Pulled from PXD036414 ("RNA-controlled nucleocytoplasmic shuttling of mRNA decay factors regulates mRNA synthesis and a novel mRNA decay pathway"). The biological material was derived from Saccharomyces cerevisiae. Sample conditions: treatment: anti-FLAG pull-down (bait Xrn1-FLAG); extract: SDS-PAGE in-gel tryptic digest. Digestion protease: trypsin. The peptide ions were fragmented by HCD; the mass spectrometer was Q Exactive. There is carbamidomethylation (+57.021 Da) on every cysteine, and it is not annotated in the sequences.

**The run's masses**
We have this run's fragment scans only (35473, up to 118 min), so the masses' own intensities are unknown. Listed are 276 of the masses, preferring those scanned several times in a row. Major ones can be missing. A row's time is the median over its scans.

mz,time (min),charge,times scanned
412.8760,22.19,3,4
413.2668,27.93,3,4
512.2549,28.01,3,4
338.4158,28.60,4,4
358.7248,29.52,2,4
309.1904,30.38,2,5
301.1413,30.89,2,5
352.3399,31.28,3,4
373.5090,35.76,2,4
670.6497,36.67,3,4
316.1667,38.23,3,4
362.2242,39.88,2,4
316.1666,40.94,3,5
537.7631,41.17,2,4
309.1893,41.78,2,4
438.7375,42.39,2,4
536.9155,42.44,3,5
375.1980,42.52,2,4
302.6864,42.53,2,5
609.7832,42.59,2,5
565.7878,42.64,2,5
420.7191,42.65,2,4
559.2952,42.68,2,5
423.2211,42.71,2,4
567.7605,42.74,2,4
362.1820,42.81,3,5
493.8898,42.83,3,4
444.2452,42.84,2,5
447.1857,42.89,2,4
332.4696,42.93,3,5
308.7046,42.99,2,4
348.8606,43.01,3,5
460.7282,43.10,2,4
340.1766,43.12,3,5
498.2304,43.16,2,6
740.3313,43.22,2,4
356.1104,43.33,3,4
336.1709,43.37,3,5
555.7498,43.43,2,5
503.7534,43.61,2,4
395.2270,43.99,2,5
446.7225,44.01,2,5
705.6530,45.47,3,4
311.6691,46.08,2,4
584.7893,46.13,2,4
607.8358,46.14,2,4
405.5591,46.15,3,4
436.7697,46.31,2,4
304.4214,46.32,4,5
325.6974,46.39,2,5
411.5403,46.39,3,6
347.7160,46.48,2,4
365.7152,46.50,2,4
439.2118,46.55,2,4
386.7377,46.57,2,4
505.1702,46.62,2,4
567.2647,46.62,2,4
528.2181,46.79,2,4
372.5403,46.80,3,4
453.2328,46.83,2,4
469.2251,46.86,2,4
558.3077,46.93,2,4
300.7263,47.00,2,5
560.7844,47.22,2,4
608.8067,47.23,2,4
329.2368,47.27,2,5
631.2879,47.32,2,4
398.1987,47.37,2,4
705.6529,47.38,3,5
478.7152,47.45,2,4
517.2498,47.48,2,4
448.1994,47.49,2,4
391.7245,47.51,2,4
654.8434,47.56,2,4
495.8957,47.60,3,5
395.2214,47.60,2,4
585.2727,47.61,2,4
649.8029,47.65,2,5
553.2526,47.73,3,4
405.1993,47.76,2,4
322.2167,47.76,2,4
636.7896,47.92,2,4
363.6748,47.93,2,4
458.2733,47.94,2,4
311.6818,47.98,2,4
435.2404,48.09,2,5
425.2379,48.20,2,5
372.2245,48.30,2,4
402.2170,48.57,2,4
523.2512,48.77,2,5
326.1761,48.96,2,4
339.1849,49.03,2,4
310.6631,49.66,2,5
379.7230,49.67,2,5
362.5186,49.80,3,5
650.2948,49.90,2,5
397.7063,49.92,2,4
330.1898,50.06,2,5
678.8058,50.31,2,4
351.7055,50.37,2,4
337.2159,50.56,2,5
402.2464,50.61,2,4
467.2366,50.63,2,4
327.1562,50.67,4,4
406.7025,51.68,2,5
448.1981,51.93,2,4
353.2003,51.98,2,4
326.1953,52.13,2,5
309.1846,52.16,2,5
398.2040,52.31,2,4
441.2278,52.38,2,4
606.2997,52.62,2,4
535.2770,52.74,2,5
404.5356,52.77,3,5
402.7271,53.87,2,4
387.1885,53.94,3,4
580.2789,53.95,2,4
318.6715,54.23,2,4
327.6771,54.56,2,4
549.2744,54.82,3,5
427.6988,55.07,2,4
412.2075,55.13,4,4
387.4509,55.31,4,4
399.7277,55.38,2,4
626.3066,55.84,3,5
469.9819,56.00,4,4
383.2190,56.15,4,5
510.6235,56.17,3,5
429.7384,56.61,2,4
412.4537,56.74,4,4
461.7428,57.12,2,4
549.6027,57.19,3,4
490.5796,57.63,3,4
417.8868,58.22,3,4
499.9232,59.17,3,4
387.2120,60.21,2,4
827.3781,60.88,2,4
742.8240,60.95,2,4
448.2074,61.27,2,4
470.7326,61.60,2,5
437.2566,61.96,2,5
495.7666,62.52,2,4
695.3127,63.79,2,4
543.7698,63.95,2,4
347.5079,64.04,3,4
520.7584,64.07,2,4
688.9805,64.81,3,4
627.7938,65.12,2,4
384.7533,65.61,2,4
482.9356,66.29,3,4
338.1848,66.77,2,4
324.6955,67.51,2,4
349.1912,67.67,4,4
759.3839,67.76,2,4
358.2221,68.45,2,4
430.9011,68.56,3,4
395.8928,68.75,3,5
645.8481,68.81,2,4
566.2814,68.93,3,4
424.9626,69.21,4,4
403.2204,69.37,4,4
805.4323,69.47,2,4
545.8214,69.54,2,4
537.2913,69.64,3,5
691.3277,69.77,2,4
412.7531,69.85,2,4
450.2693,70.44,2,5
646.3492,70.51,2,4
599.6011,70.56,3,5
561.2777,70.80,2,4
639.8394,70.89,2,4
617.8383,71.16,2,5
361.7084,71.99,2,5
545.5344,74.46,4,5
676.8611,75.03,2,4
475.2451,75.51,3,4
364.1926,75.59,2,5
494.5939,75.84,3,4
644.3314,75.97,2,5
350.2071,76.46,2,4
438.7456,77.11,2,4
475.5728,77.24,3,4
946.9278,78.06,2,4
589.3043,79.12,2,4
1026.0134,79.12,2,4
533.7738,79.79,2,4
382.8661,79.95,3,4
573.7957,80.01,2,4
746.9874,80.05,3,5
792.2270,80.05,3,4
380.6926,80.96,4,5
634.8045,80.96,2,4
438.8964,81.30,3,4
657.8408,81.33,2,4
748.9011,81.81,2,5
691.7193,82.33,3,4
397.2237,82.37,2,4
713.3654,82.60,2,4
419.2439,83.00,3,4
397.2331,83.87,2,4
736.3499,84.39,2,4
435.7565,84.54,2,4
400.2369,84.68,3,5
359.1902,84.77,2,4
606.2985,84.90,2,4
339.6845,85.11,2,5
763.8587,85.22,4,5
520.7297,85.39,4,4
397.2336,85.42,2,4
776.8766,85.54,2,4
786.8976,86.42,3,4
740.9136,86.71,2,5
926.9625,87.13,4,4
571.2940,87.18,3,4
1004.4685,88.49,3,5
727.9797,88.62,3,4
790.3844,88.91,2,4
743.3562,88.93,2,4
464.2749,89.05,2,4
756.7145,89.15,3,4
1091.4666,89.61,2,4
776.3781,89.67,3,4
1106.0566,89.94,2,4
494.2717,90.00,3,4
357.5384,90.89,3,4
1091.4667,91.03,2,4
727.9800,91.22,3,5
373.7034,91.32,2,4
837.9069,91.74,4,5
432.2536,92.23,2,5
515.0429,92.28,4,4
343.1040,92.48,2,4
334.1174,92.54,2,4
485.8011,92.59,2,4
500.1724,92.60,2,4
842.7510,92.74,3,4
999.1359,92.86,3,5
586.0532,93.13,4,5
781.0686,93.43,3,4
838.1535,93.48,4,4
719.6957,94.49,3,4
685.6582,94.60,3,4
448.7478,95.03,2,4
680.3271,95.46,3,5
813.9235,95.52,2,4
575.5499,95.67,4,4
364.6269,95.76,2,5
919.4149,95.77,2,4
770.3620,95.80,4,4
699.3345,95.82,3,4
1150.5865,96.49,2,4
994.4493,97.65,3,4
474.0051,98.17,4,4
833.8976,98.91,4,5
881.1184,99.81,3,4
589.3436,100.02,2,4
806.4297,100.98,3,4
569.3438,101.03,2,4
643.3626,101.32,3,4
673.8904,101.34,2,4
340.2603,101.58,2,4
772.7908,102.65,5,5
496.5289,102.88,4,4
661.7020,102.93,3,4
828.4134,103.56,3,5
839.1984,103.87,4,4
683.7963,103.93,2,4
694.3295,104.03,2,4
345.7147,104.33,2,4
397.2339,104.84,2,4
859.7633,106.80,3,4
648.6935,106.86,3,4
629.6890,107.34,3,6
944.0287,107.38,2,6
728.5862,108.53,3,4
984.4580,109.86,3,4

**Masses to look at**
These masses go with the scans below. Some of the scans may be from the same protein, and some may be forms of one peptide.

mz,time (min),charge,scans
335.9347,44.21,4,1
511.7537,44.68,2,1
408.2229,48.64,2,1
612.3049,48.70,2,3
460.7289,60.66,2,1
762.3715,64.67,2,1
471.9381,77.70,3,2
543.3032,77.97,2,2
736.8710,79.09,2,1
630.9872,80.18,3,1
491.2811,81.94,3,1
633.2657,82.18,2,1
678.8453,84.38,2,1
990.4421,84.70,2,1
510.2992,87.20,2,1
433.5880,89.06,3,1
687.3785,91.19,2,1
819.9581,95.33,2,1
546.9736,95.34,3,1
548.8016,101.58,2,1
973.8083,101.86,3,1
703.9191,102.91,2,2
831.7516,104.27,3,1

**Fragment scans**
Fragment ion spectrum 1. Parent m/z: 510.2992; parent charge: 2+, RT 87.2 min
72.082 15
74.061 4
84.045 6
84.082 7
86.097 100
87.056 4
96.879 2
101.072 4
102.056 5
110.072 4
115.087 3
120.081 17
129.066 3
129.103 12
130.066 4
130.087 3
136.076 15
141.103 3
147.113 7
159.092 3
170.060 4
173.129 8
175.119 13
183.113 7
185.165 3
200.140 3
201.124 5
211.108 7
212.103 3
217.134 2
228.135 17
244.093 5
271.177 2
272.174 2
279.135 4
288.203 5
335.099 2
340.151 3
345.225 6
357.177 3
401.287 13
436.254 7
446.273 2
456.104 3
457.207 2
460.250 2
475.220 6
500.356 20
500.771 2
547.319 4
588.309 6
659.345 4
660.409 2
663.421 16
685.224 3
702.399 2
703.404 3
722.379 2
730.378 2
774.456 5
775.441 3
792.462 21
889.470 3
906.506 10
Peak annotations: y(1) +R = 175.119, y(2) +L = 288.203, y(3) +L = 401.287, y(4) +V = 500.356, y(5) +Y = 663.421, y(6) +E = 792.462, y(7) +N = 906.506, b(2) +LN = 228.135, b(3) +E = 357.177, y(2)-NH3 = 271.177, y(6)-H2O = 774.456, y(6)-NH3 = 775.441, y(7)-NH3 = 889.470, b(2)-NH3 = 211.108, b(3)-NH3 = 340.151, a(2) = 200.140, int. NE = 244.093, imm. V = 72.082, imm. E-H2O = 84.045, imm. L/I = 86.097, imm. N = 87.056, imm. E = 102.056, imm. Y = 136.076
Likeliest peptide: LNEYVLLR
Estimated probability: 99%

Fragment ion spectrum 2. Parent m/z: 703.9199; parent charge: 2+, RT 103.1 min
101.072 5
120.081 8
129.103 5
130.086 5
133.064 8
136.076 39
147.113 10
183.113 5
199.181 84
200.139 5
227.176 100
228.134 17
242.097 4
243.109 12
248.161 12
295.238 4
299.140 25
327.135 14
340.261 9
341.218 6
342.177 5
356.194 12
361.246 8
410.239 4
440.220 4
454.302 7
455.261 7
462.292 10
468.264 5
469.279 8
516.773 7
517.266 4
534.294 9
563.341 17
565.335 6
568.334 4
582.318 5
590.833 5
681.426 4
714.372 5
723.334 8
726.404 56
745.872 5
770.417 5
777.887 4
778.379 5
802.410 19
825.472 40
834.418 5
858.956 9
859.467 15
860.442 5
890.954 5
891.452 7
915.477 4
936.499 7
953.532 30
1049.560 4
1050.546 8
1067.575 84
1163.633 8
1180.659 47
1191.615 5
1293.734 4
Peak annotations: y(1) +K = 147.113, y(2) +T = 248.161, y(3) +L = 361.246, y(4) +T = 462.292, y(5) +T = 563.341, y(6) +Y = 726.404, y(7) +V = 825.472, y(8) +Q = 953.532, y(9) +N = 1067.575, y(9)++ = 534.294, y(10) +I = 1180.659, y(10)++ = 590.833, y(11) +L = 1293.734, b(2) +LL = 227.176, b(3) +I = 340.261, b(4) +N = 454.302, b(6) +QV = 681.426, y(1)-H2O = 129.103, y(1)-NH3 = 130.086, y(8)-NH3 = 936.499, y(8)-H2O++ = 468.264, y(9)-H2O = 1049.560, y(9)-NH3 = 1050.546, y(10)-NH3 = 1163.633, y(10)-NH3++ = 582.318, b(5)-NH3 = 565.335, a(2) = 199.181, int. IN-CO = 200.139, int. IN = 228.134, int. NQ = 243.109, int. LIN = 341.218, int. NQV = 342.177, int. INQ = 356.194, int. INQV = 455.261, int. LINQ = 469.279, imm. Q = 101.072, imm. Y = 136.076
Likeliest peptide: LLINQVYTTLTK
Estimated probability: 99%

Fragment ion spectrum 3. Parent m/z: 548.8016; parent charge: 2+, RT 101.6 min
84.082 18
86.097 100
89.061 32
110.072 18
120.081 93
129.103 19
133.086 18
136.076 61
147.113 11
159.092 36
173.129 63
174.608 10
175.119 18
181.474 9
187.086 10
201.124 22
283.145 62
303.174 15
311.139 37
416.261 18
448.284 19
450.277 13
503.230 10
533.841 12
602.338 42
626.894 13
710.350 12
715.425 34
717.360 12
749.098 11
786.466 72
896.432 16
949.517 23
Peak annotations: y(1) +R = 175.119, y(2) +Q = 303.174, y(3) +L = 416.261, y(4) +W = 602.338, y(5) +L = 715.425, y(6) +A = 786.466, y(7) +Y = 949.517, b(2) +FY = 311.139, a(2) = 283.145, imm. L/I = 86.097, imm. F = 120.081, imm. Y = 136.076, imm. W = 159.092
Likeliest peptide: FYALWLQR
Estimated probability: 99%

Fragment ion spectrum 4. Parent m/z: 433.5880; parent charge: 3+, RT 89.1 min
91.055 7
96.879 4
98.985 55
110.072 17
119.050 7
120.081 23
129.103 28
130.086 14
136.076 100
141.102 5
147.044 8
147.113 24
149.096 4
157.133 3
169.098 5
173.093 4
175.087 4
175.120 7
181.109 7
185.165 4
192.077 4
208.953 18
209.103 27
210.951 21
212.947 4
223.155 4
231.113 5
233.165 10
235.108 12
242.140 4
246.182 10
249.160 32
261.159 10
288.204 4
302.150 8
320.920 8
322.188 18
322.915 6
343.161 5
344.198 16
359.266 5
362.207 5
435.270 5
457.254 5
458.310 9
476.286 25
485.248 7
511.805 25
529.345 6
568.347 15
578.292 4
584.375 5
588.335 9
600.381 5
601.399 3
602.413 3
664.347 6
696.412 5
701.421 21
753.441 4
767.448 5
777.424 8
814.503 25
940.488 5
Peak annotations: y(1) +K = 147.113, y(2) +V = 246.182, y(3) +I = 359.266, y(5) +ND = 588.335, y(6) +L = 701.421, y(7) +I = 814.503, y(8)++ +H = 476.286, y(9)++ +A = 511.805, y(10)++ +I = 568.347, b(4) = 485.248, b(8) = 940.488, y(1)-H2O = 129.103, y(1)-NH3 = 130.086, a(2) = 249.160, a(4) = 457.254, int. AH-CO = 181.109, int. AH = 209.103, int. IAH = 322.188, int. LND = 343.161, int. IAHI = 435.270, imm. H = 110.072, imm. Y = 136.076
Likeliest peptide: YIAHILNDIVK
Estimated probability: 99%

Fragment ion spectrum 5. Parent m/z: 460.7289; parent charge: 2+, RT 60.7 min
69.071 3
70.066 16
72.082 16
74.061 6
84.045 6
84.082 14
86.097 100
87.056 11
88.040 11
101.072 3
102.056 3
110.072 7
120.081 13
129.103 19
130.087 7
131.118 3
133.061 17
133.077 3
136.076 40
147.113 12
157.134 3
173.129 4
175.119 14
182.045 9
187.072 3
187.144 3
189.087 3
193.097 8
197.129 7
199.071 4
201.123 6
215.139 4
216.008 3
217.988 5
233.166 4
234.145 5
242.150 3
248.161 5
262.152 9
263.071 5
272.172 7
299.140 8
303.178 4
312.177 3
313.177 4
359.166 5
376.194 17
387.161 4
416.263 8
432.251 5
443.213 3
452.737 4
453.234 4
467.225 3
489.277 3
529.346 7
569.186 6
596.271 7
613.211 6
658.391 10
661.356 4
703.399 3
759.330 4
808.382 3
Peak annotations: y(1) +R = 175.119, y(2) +Q = 303.178, y(3) +I = 416.263, y(4) +L = 529.346, y(5) +E = 658.391, b(2) +DM[Oxidation] = 263.071, b(2)-CH4SO = 199.071, a(1) = 88.040, imm. E-H2O = 84.045, imm. L/I = 86.097, imm. Q = 101.072, imm. E = 102.056
Likeliest peptide: DM[Oxidation]ELIQR
Estimated probability: 99%

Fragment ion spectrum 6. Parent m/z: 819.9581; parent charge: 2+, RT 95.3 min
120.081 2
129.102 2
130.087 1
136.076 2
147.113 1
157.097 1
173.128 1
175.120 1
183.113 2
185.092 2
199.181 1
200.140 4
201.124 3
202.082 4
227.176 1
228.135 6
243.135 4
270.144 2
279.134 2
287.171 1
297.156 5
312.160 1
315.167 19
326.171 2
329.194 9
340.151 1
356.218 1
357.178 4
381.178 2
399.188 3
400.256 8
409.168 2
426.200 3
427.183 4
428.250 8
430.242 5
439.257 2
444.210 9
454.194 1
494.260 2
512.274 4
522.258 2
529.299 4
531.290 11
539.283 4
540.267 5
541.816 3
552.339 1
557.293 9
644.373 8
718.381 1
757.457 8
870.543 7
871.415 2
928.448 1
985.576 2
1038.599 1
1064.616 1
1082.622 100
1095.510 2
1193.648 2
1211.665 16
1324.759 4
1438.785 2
Peak annotations: y(1) +R = 175.120, y(3) +PG = 329.194, y(4) +T = 430.242, y(5) +T = 531.290, y(6) +I = 644.373, y(7) +L = 757.457, y(8) +I = 870.543, y(9) +D = 985.576, y(10) +P = 1082.622, y(10)++ = 541.816, y(11) +E = 1211.665, y(12) +L = 1324.759, y(13) +N = 1438.785, b(2) +LS = 201.124, b(3) +N = 315.167, b(4) +L = 428.250, b(5) +E = 557.293, y(10)-H2O = 1064.616, y(11)-H2O = 1193.648, b(2)-H2O = 183.113, b(3)-H2O = 297.156, b(5)-H2O = 539.283, b(5)-NH3 = 540.267, a(2) = 173.128, a(3) = 287.171, a(4) = 400.256, a(5) = 529.299, int. IL-CO = 199.181, int. NL-CO = 200.140, int. SN = 202.082, int. IL = 227.176, int. NL = 228.135, int. LE = 243.135, int. PDI = 326.171, int. NLE = 357.178, int. PDIL = 439.257, int. SNLE = 444.210, int. PDILI = 552.339
Likeliest peptide: LSNLEPDILITTPGR
Estimated probability: 99%

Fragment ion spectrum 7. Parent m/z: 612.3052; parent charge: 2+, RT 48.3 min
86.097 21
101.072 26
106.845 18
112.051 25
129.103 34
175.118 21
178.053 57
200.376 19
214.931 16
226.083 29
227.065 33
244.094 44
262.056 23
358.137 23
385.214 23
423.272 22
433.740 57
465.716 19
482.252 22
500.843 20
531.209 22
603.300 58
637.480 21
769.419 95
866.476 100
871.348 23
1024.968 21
Peak annotations: y(7) = 769.419, y(7)++ = 385.214, y(8) +P = 866.476, y(8)++ = 433.740, b(2) +QD = 244.094, b(3) +N = 358.137, y(1)-H2O = 129.103, y(9)-NH3++ = 482.252, b(2)-H2O = 226.083, b(2)-NH3 = 227.065, a(1) = 101.072, precursor-H2O++ = 603.300, imm. L/I = 86.097
Likeliest peptide: QDNPPPSNNIK
Estimated probability: 90%

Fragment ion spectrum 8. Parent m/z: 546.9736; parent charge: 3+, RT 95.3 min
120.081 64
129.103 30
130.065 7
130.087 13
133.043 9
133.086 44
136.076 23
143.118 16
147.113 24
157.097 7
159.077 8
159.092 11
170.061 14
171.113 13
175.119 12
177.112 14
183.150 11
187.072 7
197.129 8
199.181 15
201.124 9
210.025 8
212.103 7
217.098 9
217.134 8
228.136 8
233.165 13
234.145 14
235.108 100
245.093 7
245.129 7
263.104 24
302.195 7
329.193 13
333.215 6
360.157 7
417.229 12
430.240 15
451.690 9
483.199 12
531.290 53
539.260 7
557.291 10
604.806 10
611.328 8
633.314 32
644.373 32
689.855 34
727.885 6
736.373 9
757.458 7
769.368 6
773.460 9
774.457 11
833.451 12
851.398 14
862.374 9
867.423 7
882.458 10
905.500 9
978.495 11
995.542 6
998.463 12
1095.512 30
Same neutral mass as scan 6, at another charge and at about the same time. The peaks in common include scan 6's b(2), b(5), y(1), y(3), y(4), y(5), y(6) and y(7).
Peak annotations: y(1) +R = 175.119, y(3) +PG = 329.193, y(4) +T = 430.240, y(5) +T = 531.290, y(6) +I = 644.373, y(7) +L = 757.458, b(2) +LS = 201.124, b(5) +NLE = 557.291, b(7) +PD = 769.368, b(8) +I = 882.458, b(9) +L = 995.542
Likeliest peptide: LSNLEPDILITTPGR
Estimated probability: 99%

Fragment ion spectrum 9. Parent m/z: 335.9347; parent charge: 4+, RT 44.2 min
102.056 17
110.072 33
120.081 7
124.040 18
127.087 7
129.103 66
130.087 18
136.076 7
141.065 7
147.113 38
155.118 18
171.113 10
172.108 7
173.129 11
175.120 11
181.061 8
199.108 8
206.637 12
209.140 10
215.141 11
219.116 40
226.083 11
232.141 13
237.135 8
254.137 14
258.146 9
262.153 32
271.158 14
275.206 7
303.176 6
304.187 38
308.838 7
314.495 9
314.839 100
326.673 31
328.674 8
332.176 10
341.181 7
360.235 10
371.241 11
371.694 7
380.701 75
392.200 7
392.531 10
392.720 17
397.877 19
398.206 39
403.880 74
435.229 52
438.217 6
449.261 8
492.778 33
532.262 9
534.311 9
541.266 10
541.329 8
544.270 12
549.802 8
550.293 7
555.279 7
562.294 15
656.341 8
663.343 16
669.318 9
Peak annotations: y(1) +K = 147.113, y(2) +K = 275.206, y(3)++ +H = 206.637, y(4)++ +E = 271.158, y(5) +D = 656.341, y(5)++ = 328.674, y(6)++ +K = 392.720, y(6)+++ = 262.153, y(7)++ +L = 449.261, y(8)++ +S = 492.778, y(9)++ +N = 549.802, y(1)-H2O = 129.103, y(1)-NH3 = 130.087, b(7)-NH3++ = 392.200, a(2) = 215.141, imm. E = 102.056, imm. H = 110.072
Likeliest peptide: LENSLKDEHKK
Estimated probability: 99%

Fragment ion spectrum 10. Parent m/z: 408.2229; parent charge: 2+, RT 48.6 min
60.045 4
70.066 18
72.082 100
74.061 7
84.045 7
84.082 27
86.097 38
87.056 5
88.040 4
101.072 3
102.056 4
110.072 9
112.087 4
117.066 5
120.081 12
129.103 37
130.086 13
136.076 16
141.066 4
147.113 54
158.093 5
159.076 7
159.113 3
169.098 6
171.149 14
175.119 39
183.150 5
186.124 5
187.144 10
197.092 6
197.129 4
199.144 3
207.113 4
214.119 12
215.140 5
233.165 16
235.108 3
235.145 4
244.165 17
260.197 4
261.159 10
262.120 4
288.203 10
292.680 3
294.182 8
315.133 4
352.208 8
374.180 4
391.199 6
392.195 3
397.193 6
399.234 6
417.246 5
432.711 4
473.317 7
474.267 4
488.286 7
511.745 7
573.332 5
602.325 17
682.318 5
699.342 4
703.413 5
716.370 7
Peak annotations: y(1) +R = 175.119, y(2) +L = 288.203, y(3) +E = 417.246, y(4) +A = 488.286, y(5) +N = 602.325, y(6) +N = 716.370, b(2) +VN = 214.119, y(1)-NH3 = 158.093, y(3)-H2O = 399.234, y(6)-NH3 = 699.342, b(2)-NH3 = 197.092, a(2) = 186.124, int. NAE = 315.133, imm. V = 72.082, imm. E-H2O = 84.045, imm. L/I = 86.097, imm. N = 87.056, imm. E = 102.056, imm. R-NH3 = 112.087
Likeliest peptide: VNNAELR
Estimated probability: 99%

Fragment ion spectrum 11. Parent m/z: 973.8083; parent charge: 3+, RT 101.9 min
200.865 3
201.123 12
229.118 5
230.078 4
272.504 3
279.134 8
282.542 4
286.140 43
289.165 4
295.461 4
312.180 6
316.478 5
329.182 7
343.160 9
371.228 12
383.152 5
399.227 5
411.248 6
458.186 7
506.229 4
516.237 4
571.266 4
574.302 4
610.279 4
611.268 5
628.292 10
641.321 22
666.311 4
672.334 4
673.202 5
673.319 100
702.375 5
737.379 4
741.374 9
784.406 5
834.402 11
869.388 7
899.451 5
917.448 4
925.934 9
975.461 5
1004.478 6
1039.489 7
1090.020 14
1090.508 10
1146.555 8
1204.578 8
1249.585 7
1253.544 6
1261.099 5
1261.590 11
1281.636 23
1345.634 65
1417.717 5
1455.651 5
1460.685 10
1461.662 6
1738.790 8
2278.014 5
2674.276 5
Peak annotations: y(2) +HR = 312.180, y(3) +V = 411.248, y(4) +Y = 574.302, y(5) +Q = 702.375, y(7) +SQ = 917.448, y(8) +S = 1004.478, y(11) +PPM[Oxidation] = 1345.634, y(11)++ = 673.319, y(12) +D = 1460.685, y(14)++ +NY = 869.388, y(15)++ +I = 925.934, y(16)++ +V = 975.461, y(17)++ +Q = 1039.489, y(18)++ +T = 1090.020, y(19)++ +I = 1146.555, y(21)++ +ND = 1261.099, b(3) +GID = 286.140, b(4) +I = 399.227, b(6) +ND = 628.292, b(7) +I = 741.374, y(7)-H2O = 899.451, y(11)-CH4SO = 1281.636, y(11)-CH4SO++ = 641.321, b(6)-H2O = 610.279, b(6)-NH3 = 611.268, a(4) = 371.228, int. ID-CO = 201.123, int. ID = 229.118, int. ND = 230.078, int. TQV = 329.182, int. DIN = 343.160, int. DIND = 458.186, int. INYD = 506.229, y(21)++ isotope = 1261.590
Likeliest peptide: GIDINDITQVINYDPPM[Oxidation]SSQQYVHR
Estimated probability: 99%

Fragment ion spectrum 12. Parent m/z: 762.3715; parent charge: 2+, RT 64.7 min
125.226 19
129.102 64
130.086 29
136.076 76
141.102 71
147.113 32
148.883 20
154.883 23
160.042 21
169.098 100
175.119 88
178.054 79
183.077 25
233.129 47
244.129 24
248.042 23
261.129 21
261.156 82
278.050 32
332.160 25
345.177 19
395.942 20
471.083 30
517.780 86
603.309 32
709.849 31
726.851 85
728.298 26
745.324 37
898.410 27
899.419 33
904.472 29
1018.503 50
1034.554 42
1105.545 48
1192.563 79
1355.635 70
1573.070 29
Peak annotations: y(1) +K = 147.113, y(2) +N = 261.156, y(5) +NEV = 603.309, y(8) +STL = 904.472, y(9) +N = 1018.503, y(10) +S = 1105.545, y(11) +S = 1192.563, y(12) +Y = 1355.635, y(13)++ +P = 726.851, b(2) +AP = 169.098, b(3) +Y = 332.160, y(1)-H2O = 129.102, y(1)-NH3 = 130.086, y(2)-NH3 = 244.129, a(2) = 141.102, imm. Y = 136.076
Likeliest peptide: APYSSNSTLNEVNK
Estimated probability: 99%

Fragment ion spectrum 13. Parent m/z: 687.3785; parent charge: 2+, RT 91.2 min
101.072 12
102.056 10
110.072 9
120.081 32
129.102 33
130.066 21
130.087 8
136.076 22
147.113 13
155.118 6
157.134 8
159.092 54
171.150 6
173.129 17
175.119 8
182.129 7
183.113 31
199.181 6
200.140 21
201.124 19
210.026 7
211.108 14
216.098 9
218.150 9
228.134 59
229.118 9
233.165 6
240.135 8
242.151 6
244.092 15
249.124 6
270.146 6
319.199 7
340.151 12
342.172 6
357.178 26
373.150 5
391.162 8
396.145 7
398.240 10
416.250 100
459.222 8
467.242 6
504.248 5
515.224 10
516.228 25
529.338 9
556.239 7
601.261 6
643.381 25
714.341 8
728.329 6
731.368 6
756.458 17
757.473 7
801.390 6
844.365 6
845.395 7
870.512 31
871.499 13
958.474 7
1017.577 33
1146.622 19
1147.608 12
Peak annotations: y(1) +K = 147.113, y(2) +A = 218.150, y(3) +T = 319.199, y(4) +P = 416.250, y(5) +I = 529.338, y(6) +N = 643.381, y(7) +I = 756.458, y(8) +N = 870.512, y(9) +F = 1017.577, y(10) +E = 1146.622, b(2) +LN = 228.134, b(3) +E = 357.178, b(4) +F = 504.248, b(6) +NI = 731.368, y(1)-H2O = 129.102, y(1)-NH3 = 130.087, y(2)-NH3 = 201.124, y(4)-H2O = 398.240, b(2)-NH3 = 211.108, b(3)-NH3 = 340.151, b(5)-NH3 = 601.261, b(6)-NH3 = 714.341, a(2) = 200.140, int. NE-CO = 216.098, int. NE = 244.092, int. PTA = 270.146, int. NEF-H2O = 373.150, int. NEF = 391.162, imm. E = 102.056, imm. F = 120.081
Likeliest peptide: LNEFNINIPTAK
Estimated probability: 99%

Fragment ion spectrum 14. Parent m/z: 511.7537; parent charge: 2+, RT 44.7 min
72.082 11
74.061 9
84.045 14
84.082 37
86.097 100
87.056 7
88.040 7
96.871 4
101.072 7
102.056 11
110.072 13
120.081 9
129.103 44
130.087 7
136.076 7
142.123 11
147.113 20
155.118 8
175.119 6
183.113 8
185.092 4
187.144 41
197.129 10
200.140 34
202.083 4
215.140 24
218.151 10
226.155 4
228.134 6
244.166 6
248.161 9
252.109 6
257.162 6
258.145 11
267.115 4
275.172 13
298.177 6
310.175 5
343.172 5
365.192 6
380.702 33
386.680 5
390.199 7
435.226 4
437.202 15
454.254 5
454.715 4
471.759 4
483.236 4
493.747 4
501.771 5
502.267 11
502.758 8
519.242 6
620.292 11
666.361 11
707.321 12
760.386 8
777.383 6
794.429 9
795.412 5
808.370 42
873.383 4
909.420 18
Peak annotations: y(1) +K = 147.113, y(2) +Q = 275.172, y(3) +D = 390.199, y(4) +E = 519.242, y(5) +T = 620.292, y(6) +S = 707.321, y(7) +T = 808.370, y(8) +T = 909.420, b(2) +IT = 215.140, y(1)-H2O = 129.103, y(1)-NH3 = 130.087, y(2)-H2O = 257.162, y(2)-NH3 = 258.145, b(2)-H2O = 197.129, b(3)-H2O = 298.177, a(2) = 187.144, imm. T = 74.061, imm. E-H2O = 84.045, imm. K-NH3 = 84.082, imm. L/I = 86.097, imm. D = 88.040, imm. Q = 101.072, imm. E = 102.056
Likeliest peptide: ITTSTEDQK
Estimated probability: 99%

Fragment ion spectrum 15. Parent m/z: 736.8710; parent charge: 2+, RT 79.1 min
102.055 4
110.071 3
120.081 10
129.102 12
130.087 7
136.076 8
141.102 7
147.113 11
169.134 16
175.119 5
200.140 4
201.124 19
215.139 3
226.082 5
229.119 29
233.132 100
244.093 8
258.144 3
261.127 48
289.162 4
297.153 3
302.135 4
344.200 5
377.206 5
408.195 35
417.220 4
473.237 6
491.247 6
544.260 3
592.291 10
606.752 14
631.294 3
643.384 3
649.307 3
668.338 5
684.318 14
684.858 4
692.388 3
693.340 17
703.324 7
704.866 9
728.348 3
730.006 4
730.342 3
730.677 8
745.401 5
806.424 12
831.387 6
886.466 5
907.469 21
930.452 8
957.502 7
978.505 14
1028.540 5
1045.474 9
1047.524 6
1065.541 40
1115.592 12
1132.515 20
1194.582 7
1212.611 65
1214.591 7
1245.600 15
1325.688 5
Peak annotations: y(1) +K = 147.113, y(3) +TE = 377.206, y(4) +N = 491.247, y(5) +T = 592.291, y(6) +T = 693.340, y(7) +L = 806.424, y(8) +T = 907.469, y(9) +A = 978.505, y(10) +S = 1065.541, y(11) +F = 1212.611, y(12) +I = 1325.688, b(2) +M[Oxidation]I = 261.127, b(3) +F = 408.195, y(1)-H2O = 129.102, y(1)-NH3 = 130.087, y(2)-H2O = 258.144, y(4)-H2O = 473.237, y(10)-H2O = 1047.524, b(6)-H2O = 649.307, a(2) = 233.132, precursor-CH4SO++ = 704.866, precursor-NH3++ = 728.348, int. TL = 215.139, imm. E = 102.055, imm. F = 120.081
Likeliest peptide: M[Oxidation]IFSATLTTNTEK
Estimated probability: 99%

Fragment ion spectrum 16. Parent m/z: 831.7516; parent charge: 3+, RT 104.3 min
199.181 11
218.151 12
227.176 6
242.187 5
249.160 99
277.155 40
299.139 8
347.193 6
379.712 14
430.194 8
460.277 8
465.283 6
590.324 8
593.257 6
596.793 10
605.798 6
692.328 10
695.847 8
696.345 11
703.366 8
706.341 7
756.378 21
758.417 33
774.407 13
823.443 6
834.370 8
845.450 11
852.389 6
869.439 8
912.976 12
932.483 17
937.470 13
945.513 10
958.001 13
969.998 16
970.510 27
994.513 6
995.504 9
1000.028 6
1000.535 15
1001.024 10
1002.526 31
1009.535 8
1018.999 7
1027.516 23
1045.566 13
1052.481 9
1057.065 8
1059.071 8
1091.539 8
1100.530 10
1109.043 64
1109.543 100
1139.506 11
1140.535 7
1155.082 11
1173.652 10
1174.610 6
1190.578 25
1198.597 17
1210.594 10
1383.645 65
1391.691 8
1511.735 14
Peak annotations: y(2) +AK = 218.151, y(3) +E = 347.193, y(4) +L = 460.277, y(6) +NE = 703.366, y(7) +A = 774.407, y(8) +Y = 937.470, y(9) +D = 1052.481, y(12) +PFS = 1383.645, y(12)++ = 692.328, y(13) +K = 1511.735, y(13)++ = 756.378, y(16)++ +SLI = 912.976, y(17)++ +N = 969.998, y(18)++ +D = 1027.516, y(19)++ +Y = 1109.043, y(20)++ +Y = 1190.578, b(2) +IY = 277.155, y(18)-NH3++ = 1018.999, y(19)-NH3++ = 1100.530, b(7)-NH3 = 852.389, a(2) = 249.160, int. LI-CO = 199.181, int. LI = 227.176, int. IK = 242.187, int. DNSL = 430.194, y(19)++ isotope = 1109.543
Likeliest peptide: IYYDNSLIKPFSDYANELEAK
Estimated probability: 90%

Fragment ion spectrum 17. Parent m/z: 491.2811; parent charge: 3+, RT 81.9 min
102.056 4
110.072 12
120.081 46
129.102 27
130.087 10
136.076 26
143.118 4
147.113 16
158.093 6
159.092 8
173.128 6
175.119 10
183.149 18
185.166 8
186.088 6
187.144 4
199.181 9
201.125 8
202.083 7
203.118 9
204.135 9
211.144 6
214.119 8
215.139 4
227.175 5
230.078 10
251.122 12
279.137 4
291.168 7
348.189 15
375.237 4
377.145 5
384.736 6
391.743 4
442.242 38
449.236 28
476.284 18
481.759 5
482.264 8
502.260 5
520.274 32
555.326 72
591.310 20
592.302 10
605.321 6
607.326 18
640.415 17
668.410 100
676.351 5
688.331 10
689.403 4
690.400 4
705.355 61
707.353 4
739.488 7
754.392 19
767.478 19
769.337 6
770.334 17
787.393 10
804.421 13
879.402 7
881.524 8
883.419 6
Peak annotations: y(1) +K = 147.113, y(2) +G = 204.135, y(3) +S = 291.168, y(4) +G = 348.189, y(5) +T = 449.236, y(6) +A = 520.274, y(7) +A = 591.310, y(8) +N = 705.355, y(9) +V = 804.421, b(4) = 442.242, b(5) +I = 555.326, b(6) +L = 668.410, b(7) +V = 767.478, b(8) +N = 881.524, y(1)-H2O = 129.102, y(1)-NH3 = 130.087, y(6)-H2O = 502.260, y(8)-NH3 = 688.331, y(9)-NH3 = 787.393, b(7)-H2O++ = 375.237, a(6) = 640.415, a(7) = 739.488, int. NA-CO = 158.093, int. NA = 186.088, int. IL-CO = 199.181, int. GSG = 202.083, int. VN = 214.119, int. IL = 227.175
Likeliest peptide: RIGDILVNAATGSGK
Estimated probability: 99%

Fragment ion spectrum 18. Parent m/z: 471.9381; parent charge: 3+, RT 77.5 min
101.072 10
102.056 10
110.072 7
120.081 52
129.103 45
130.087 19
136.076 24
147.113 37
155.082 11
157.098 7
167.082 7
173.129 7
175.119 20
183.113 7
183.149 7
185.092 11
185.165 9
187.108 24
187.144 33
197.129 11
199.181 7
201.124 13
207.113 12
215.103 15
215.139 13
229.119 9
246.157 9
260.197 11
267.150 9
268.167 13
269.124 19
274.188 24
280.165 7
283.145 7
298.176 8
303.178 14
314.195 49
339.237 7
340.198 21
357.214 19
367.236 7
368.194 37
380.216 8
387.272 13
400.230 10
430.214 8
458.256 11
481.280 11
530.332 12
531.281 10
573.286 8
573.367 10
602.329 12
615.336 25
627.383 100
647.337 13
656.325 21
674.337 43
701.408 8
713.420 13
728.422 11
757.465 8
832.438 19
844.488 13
Peak annotations: y(1) +K = 147.113, y(2) +I = 260.197, y(5) +GNV = 530.332, y(6) +P = 627.383, y(6)++ = 314.195, y(10)+++ = 357.214, b(5) = 573.286, b(6) +T = 674.337, y(1)-H2O = 129.103, y(1)-NH3 = 130.087, b(6)-H2O = 656.325, int. LPG = 268.167, int. PGN = 269.124, int. PGNV = 368.194, int. PGNVI = 481.280
Likeliest peptide: TDKLDTLPGNVIK
Estimated probability: 99%

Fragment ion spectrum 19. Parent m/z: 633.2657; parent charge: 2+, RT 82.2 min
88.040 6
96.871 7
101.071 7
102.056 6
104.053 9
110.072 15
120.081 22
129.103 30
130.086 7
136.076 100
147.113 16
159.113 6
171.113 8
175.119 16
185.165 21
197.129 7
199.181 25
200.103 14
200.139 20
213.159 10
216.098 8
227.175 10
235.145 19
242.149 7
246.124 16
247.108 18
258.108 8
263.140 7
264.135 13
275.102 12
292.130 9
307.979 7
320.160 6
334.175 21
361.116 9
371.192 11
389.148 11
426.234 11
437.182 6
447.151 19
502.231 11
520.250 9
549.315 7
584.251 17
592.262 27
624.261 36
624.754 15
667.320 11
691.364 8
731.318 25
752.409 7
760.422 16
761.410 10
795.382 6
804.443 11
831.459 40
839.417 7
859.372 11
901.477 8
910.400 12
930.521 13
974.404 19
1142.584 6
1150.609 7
Peak annotations: y(1) +R = 175.119, y(3) +M[Oxidation]D = 437.182, y(4) +F = 584.251, y(5) +F = 731.318, y(7) +GA = 859.372, y(8) +D = 974.404, b(2) +QY = 292.130, y(4)-CH4SO = 520.250, y(5)-CH4SO = 667.320, y(7)-CH4SO = 795.382, b(2)-NH3 = 275.102, b(3)-H2O = 389.148, b(4)-NH3 = 447.151, a(1) = 101.071, a(2) = 264.135, precursor-H2O++ = 624.261, precursor-NH3++ = 624.754, imm. D = 88.040, imm. M = 104.053, imm. F = 120.081, imm. Y = 136.076
Likeliest peptide: QYDGAFFM[Oxidation]DR
Estimated probability: 99%
Further peaks fit a co-eluting peptide: LGYVASVNALEK (2+, m/z 632.35): y(1) = 147.113, b(2) = 171.113, b(3) = 334.175, y(7) = 760.422, y(8) = 831.459, y(9) = 930.521, y(11) = 1150.609

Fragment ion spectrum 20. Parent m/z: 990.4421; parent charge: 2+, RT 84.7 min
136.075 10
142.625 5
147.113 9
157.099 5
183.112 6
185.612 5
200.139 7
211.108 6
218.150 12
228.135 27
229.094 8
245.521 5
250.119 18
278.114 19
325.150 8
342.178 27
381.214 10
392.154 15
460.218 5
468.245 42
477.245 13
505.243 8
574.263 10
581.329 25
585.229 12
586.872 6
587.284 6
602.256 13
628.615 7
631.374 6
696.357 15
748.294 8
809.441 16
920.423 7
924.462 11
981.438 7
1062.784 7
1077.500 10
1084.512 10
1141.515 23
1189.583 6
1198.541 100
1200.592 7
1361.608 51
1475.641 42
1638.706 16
Peak annotations: y(1) +K = 147.113, y(2) +A = 218.150, y(3) +Y = 381.214, y(4) +S = 468.245, y(5) +I = 581.329, y(6) +D = 696.357, y(7) +L = 809.441, y(8) +D = 924.462, y(10) +GC = 1141.515, y(11) +G = 1198.541, y(12) +Y = 1361.608, y(13) +N = 1475.641, y(14) +Y = 1638.706, b(2) +LN = 228.135, b(3) +N = 342.178, b(4) +Y = 505.243, b(2)-NH3 = 211.108, b(3)-NH3 = 325.150, b(5)-NH3 = 602.256, a(2) = 200.139, a(4) = 477.245, precursor-H2O++ = 981.438, int. NN = 229.094, int. NY-CO = 250.119, int. NY = 278.114, int. NNY = 392.154, imm. Y = 136.075
Likeliest peptide: LNNYNYGGCDLDISYAK
Estimated probability: 99%

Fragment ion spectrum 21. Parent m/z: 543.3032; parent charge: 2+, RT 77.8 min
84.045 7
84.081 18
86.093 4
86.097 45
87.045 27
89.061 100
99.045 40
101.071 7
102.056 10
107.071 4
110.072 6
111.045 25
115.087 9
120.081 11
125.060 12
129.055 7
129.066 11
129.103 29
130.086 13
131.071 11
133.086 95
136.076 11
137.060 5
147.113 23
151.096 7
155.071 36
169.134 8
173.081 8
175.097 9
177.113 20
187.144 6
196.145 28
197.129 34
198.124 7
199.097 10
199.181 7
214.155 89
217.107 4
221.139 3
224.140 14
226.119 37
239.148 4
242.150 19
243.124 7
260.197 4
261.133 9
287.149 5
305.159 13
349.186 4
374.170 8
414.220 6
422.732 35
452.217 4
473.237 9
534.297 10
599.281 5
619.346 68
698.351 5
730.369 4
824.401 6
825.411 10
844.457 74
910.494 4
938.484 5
Peak annotations: y(1) +K = 147.113, y(5) = 619.346, y(7) +PQ = 844.457, y(7)++ = 422.732, b(2) +QI = 242.150, y(1)-H2O = 129.103, y(1)-NH3 = 130.086, y(7)-NH3++ = 414.220, b(2)-H2O = 224.140, a(1) = 101.071, a(2) = 214.155, precursor-H2O++ = 534.297, int. PEF = 374.170, int. PQPE = 452.217, int. PEFV = 473.237, int. PQPEF = 599.281, int. PQPEFV = 698.351, imm. E-H2O = 84.045, imm. K-NH3 = 84.081, imm. L/I = 86.097, imm. E = 102.056, imm. F = 120.081
Likeliest peptide: QIPQPEFVK
Estimated probability: 90%

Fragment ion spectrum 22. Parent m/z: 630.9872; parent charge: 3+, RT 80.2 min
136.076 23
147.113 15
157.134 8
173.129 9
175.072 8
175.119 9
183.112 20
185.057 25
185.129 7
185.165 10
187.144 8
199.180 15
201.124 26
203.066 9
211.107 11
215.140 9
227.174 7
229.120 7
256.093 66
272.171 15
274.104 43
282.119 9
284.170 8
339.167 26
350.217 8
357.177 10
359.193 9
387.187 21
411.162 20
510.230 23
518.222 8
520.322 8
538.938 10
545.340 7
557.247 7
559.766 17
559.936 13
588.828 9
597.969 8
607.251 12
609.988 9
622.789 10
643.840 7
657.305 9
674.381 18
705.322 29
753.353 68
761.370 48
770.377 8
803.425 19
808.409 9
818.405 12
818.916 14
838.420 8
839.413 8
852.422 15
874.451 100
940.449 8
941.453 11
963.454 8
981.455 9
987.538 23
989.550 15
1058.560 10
Peak annotations: y(1) +K = 147.113, y(4) +EIR = 545.340, y(5) +E = 674.381, y(6) +E = 803.425, y(13)+++ = 559.936, b(3) +VLH = 350.217, b(8) = 940.449, b(7)-H2O = 808.409, a(2) = 185.165, b(8) isotope = 941.453
Likeliest peptide: VLHM[Oxidation]LSENFEEEIRK with an M+1 precursor
Estimated probability: 90%

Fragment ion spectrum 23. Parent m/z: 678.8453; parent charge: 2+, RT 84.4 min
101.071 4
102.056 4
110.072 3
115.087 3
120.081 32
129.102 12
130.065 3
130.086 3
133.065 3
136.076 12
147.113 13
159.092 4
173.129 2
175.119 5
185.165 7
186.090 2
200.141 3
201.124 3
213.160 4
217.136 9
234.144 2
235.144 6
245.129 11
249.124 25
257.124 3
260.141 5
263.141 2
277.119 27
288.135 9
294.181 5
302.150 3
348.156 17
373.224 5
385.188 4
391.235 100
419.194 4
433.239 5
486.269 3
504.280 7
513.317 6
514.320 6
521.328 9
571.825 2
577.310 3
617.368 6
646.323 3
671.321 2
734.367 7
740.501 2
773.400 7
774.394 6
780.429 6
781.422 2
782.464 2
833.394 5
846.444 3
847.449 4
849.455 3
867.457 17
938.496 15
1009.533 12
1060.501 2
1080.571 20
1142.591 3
Peak annotations: y(1) +K = 147.113, y(4) +NAT = 433.239, y(5) +A = 504.280, y(6) +L = 617.368, y(7) +Y = 780.429, y(8) +S = 867.457, y(9) +A = 938.496, y(10) +A = 1009.533, y(11) +A = 1080.571, b(2) +FE = 277.119, b(3) +A = 348.156, b(4) +A = 419.194, y(1)-H2O = 129.102, y(1)-NH3 = 130.086, y(5)-H2O = 486.269, y(8)-H2O = 849.455, a(2) = 249.124, int. AN = 186.090, int. ANA = 257.124, imm. E = 102.056, imm. F = 120.081, imm. Y = 136.076
Likeliest peptide: FEAAASYLANATK
Estimated probability: 99%

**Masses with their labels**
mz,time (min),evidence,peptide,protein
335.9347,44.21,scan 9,LENSLKDEHKK,DBP6
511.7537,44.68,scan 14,ITTSTEDQK,SRP68
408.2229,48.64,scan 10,VNNAELR,HRB1
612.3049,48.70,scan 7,QDNPPPSNNIK,HRB1
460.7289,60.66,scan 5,DM[Oxidation]ELIQR,TRM732
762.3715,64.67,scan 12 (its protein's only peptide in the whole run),APYSSNSTLNEVNK,SEC3 (rests on one peptide)
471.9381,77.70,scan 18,TDKLDTLPGNVIK,DBP6
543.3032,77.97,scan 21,QIPQPEFVK,DBP6
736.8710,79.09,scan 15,M[Oxidation]IFSATLTTNTEK,DBP6
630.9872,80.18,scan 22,VLHM[Oxidation]LSENFEEEIRK with an M+1 precursor,TRM732
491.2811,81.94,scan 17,RIGDILVNAATGSGK,DBP6
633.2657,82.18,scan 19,QYDGAFFM[Oxidation]DR,HRB1
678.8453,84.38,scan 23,FEAAASYLANATK,SGF73
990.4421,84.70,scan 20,LNNYNYGGCDLDISYAK,HRB1
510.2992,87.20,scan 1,LNEYVLLR,PRP42
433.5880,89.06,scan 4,YIAHILNDIVK,EBS1
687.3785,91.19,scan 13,LNEFNINIPTAK,DBP6
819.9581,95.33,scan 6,LSNLEPDILITTPGR,DBP6
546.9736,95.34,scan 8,LSNLEPDILITTPGR,DBP6
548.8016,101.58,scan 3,FYALWLQR,PRP42
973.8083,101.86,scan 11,GIDINDITQVINYDPPM[Oxidation]SSQQYVHR,DBP6
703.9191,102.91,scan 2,LLINQVYTTLTK,DBP6
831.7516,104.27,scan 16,IYYDNSLIKPFSDYANELEAK,DBP6

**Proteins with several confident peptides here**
- Scans 1 and 3: 2 peptides of U1 small nuclear ribonucleoprotein component PRP42 (PRP42, Q03776). These scans cover residues 182-189 and 358-365 of its 544 residues.
- Scans 2, 6, 8, 9, 11, 13, 15, 16, 17, 18 and 21: 10 peptides of ATP-dependent RNA helicase DBP6 (DBP6, P53734). These scans cover residues 133-141, 164-184, 226-240, 270-281, 295-320, 364-389, 415-426 and 531-555 of its 629 residues.
- Scans 5 and 22: 2 peptides of tRNA (32-2'-O)-methyltransferase regulator TRM732 (TRM732, Q03496). These scans cover residues 947-961 and 994-1000 of its 1420 residues.
- Scans 7, 10, 19 and 20: 4 peptides of Serine/arginine (SR)-type shuttling mRNA binding protein HRB1 (HRB1, P38922). These scans cover residues 219-228, 234-244, 402-408 and 436-452 of its 454 residues.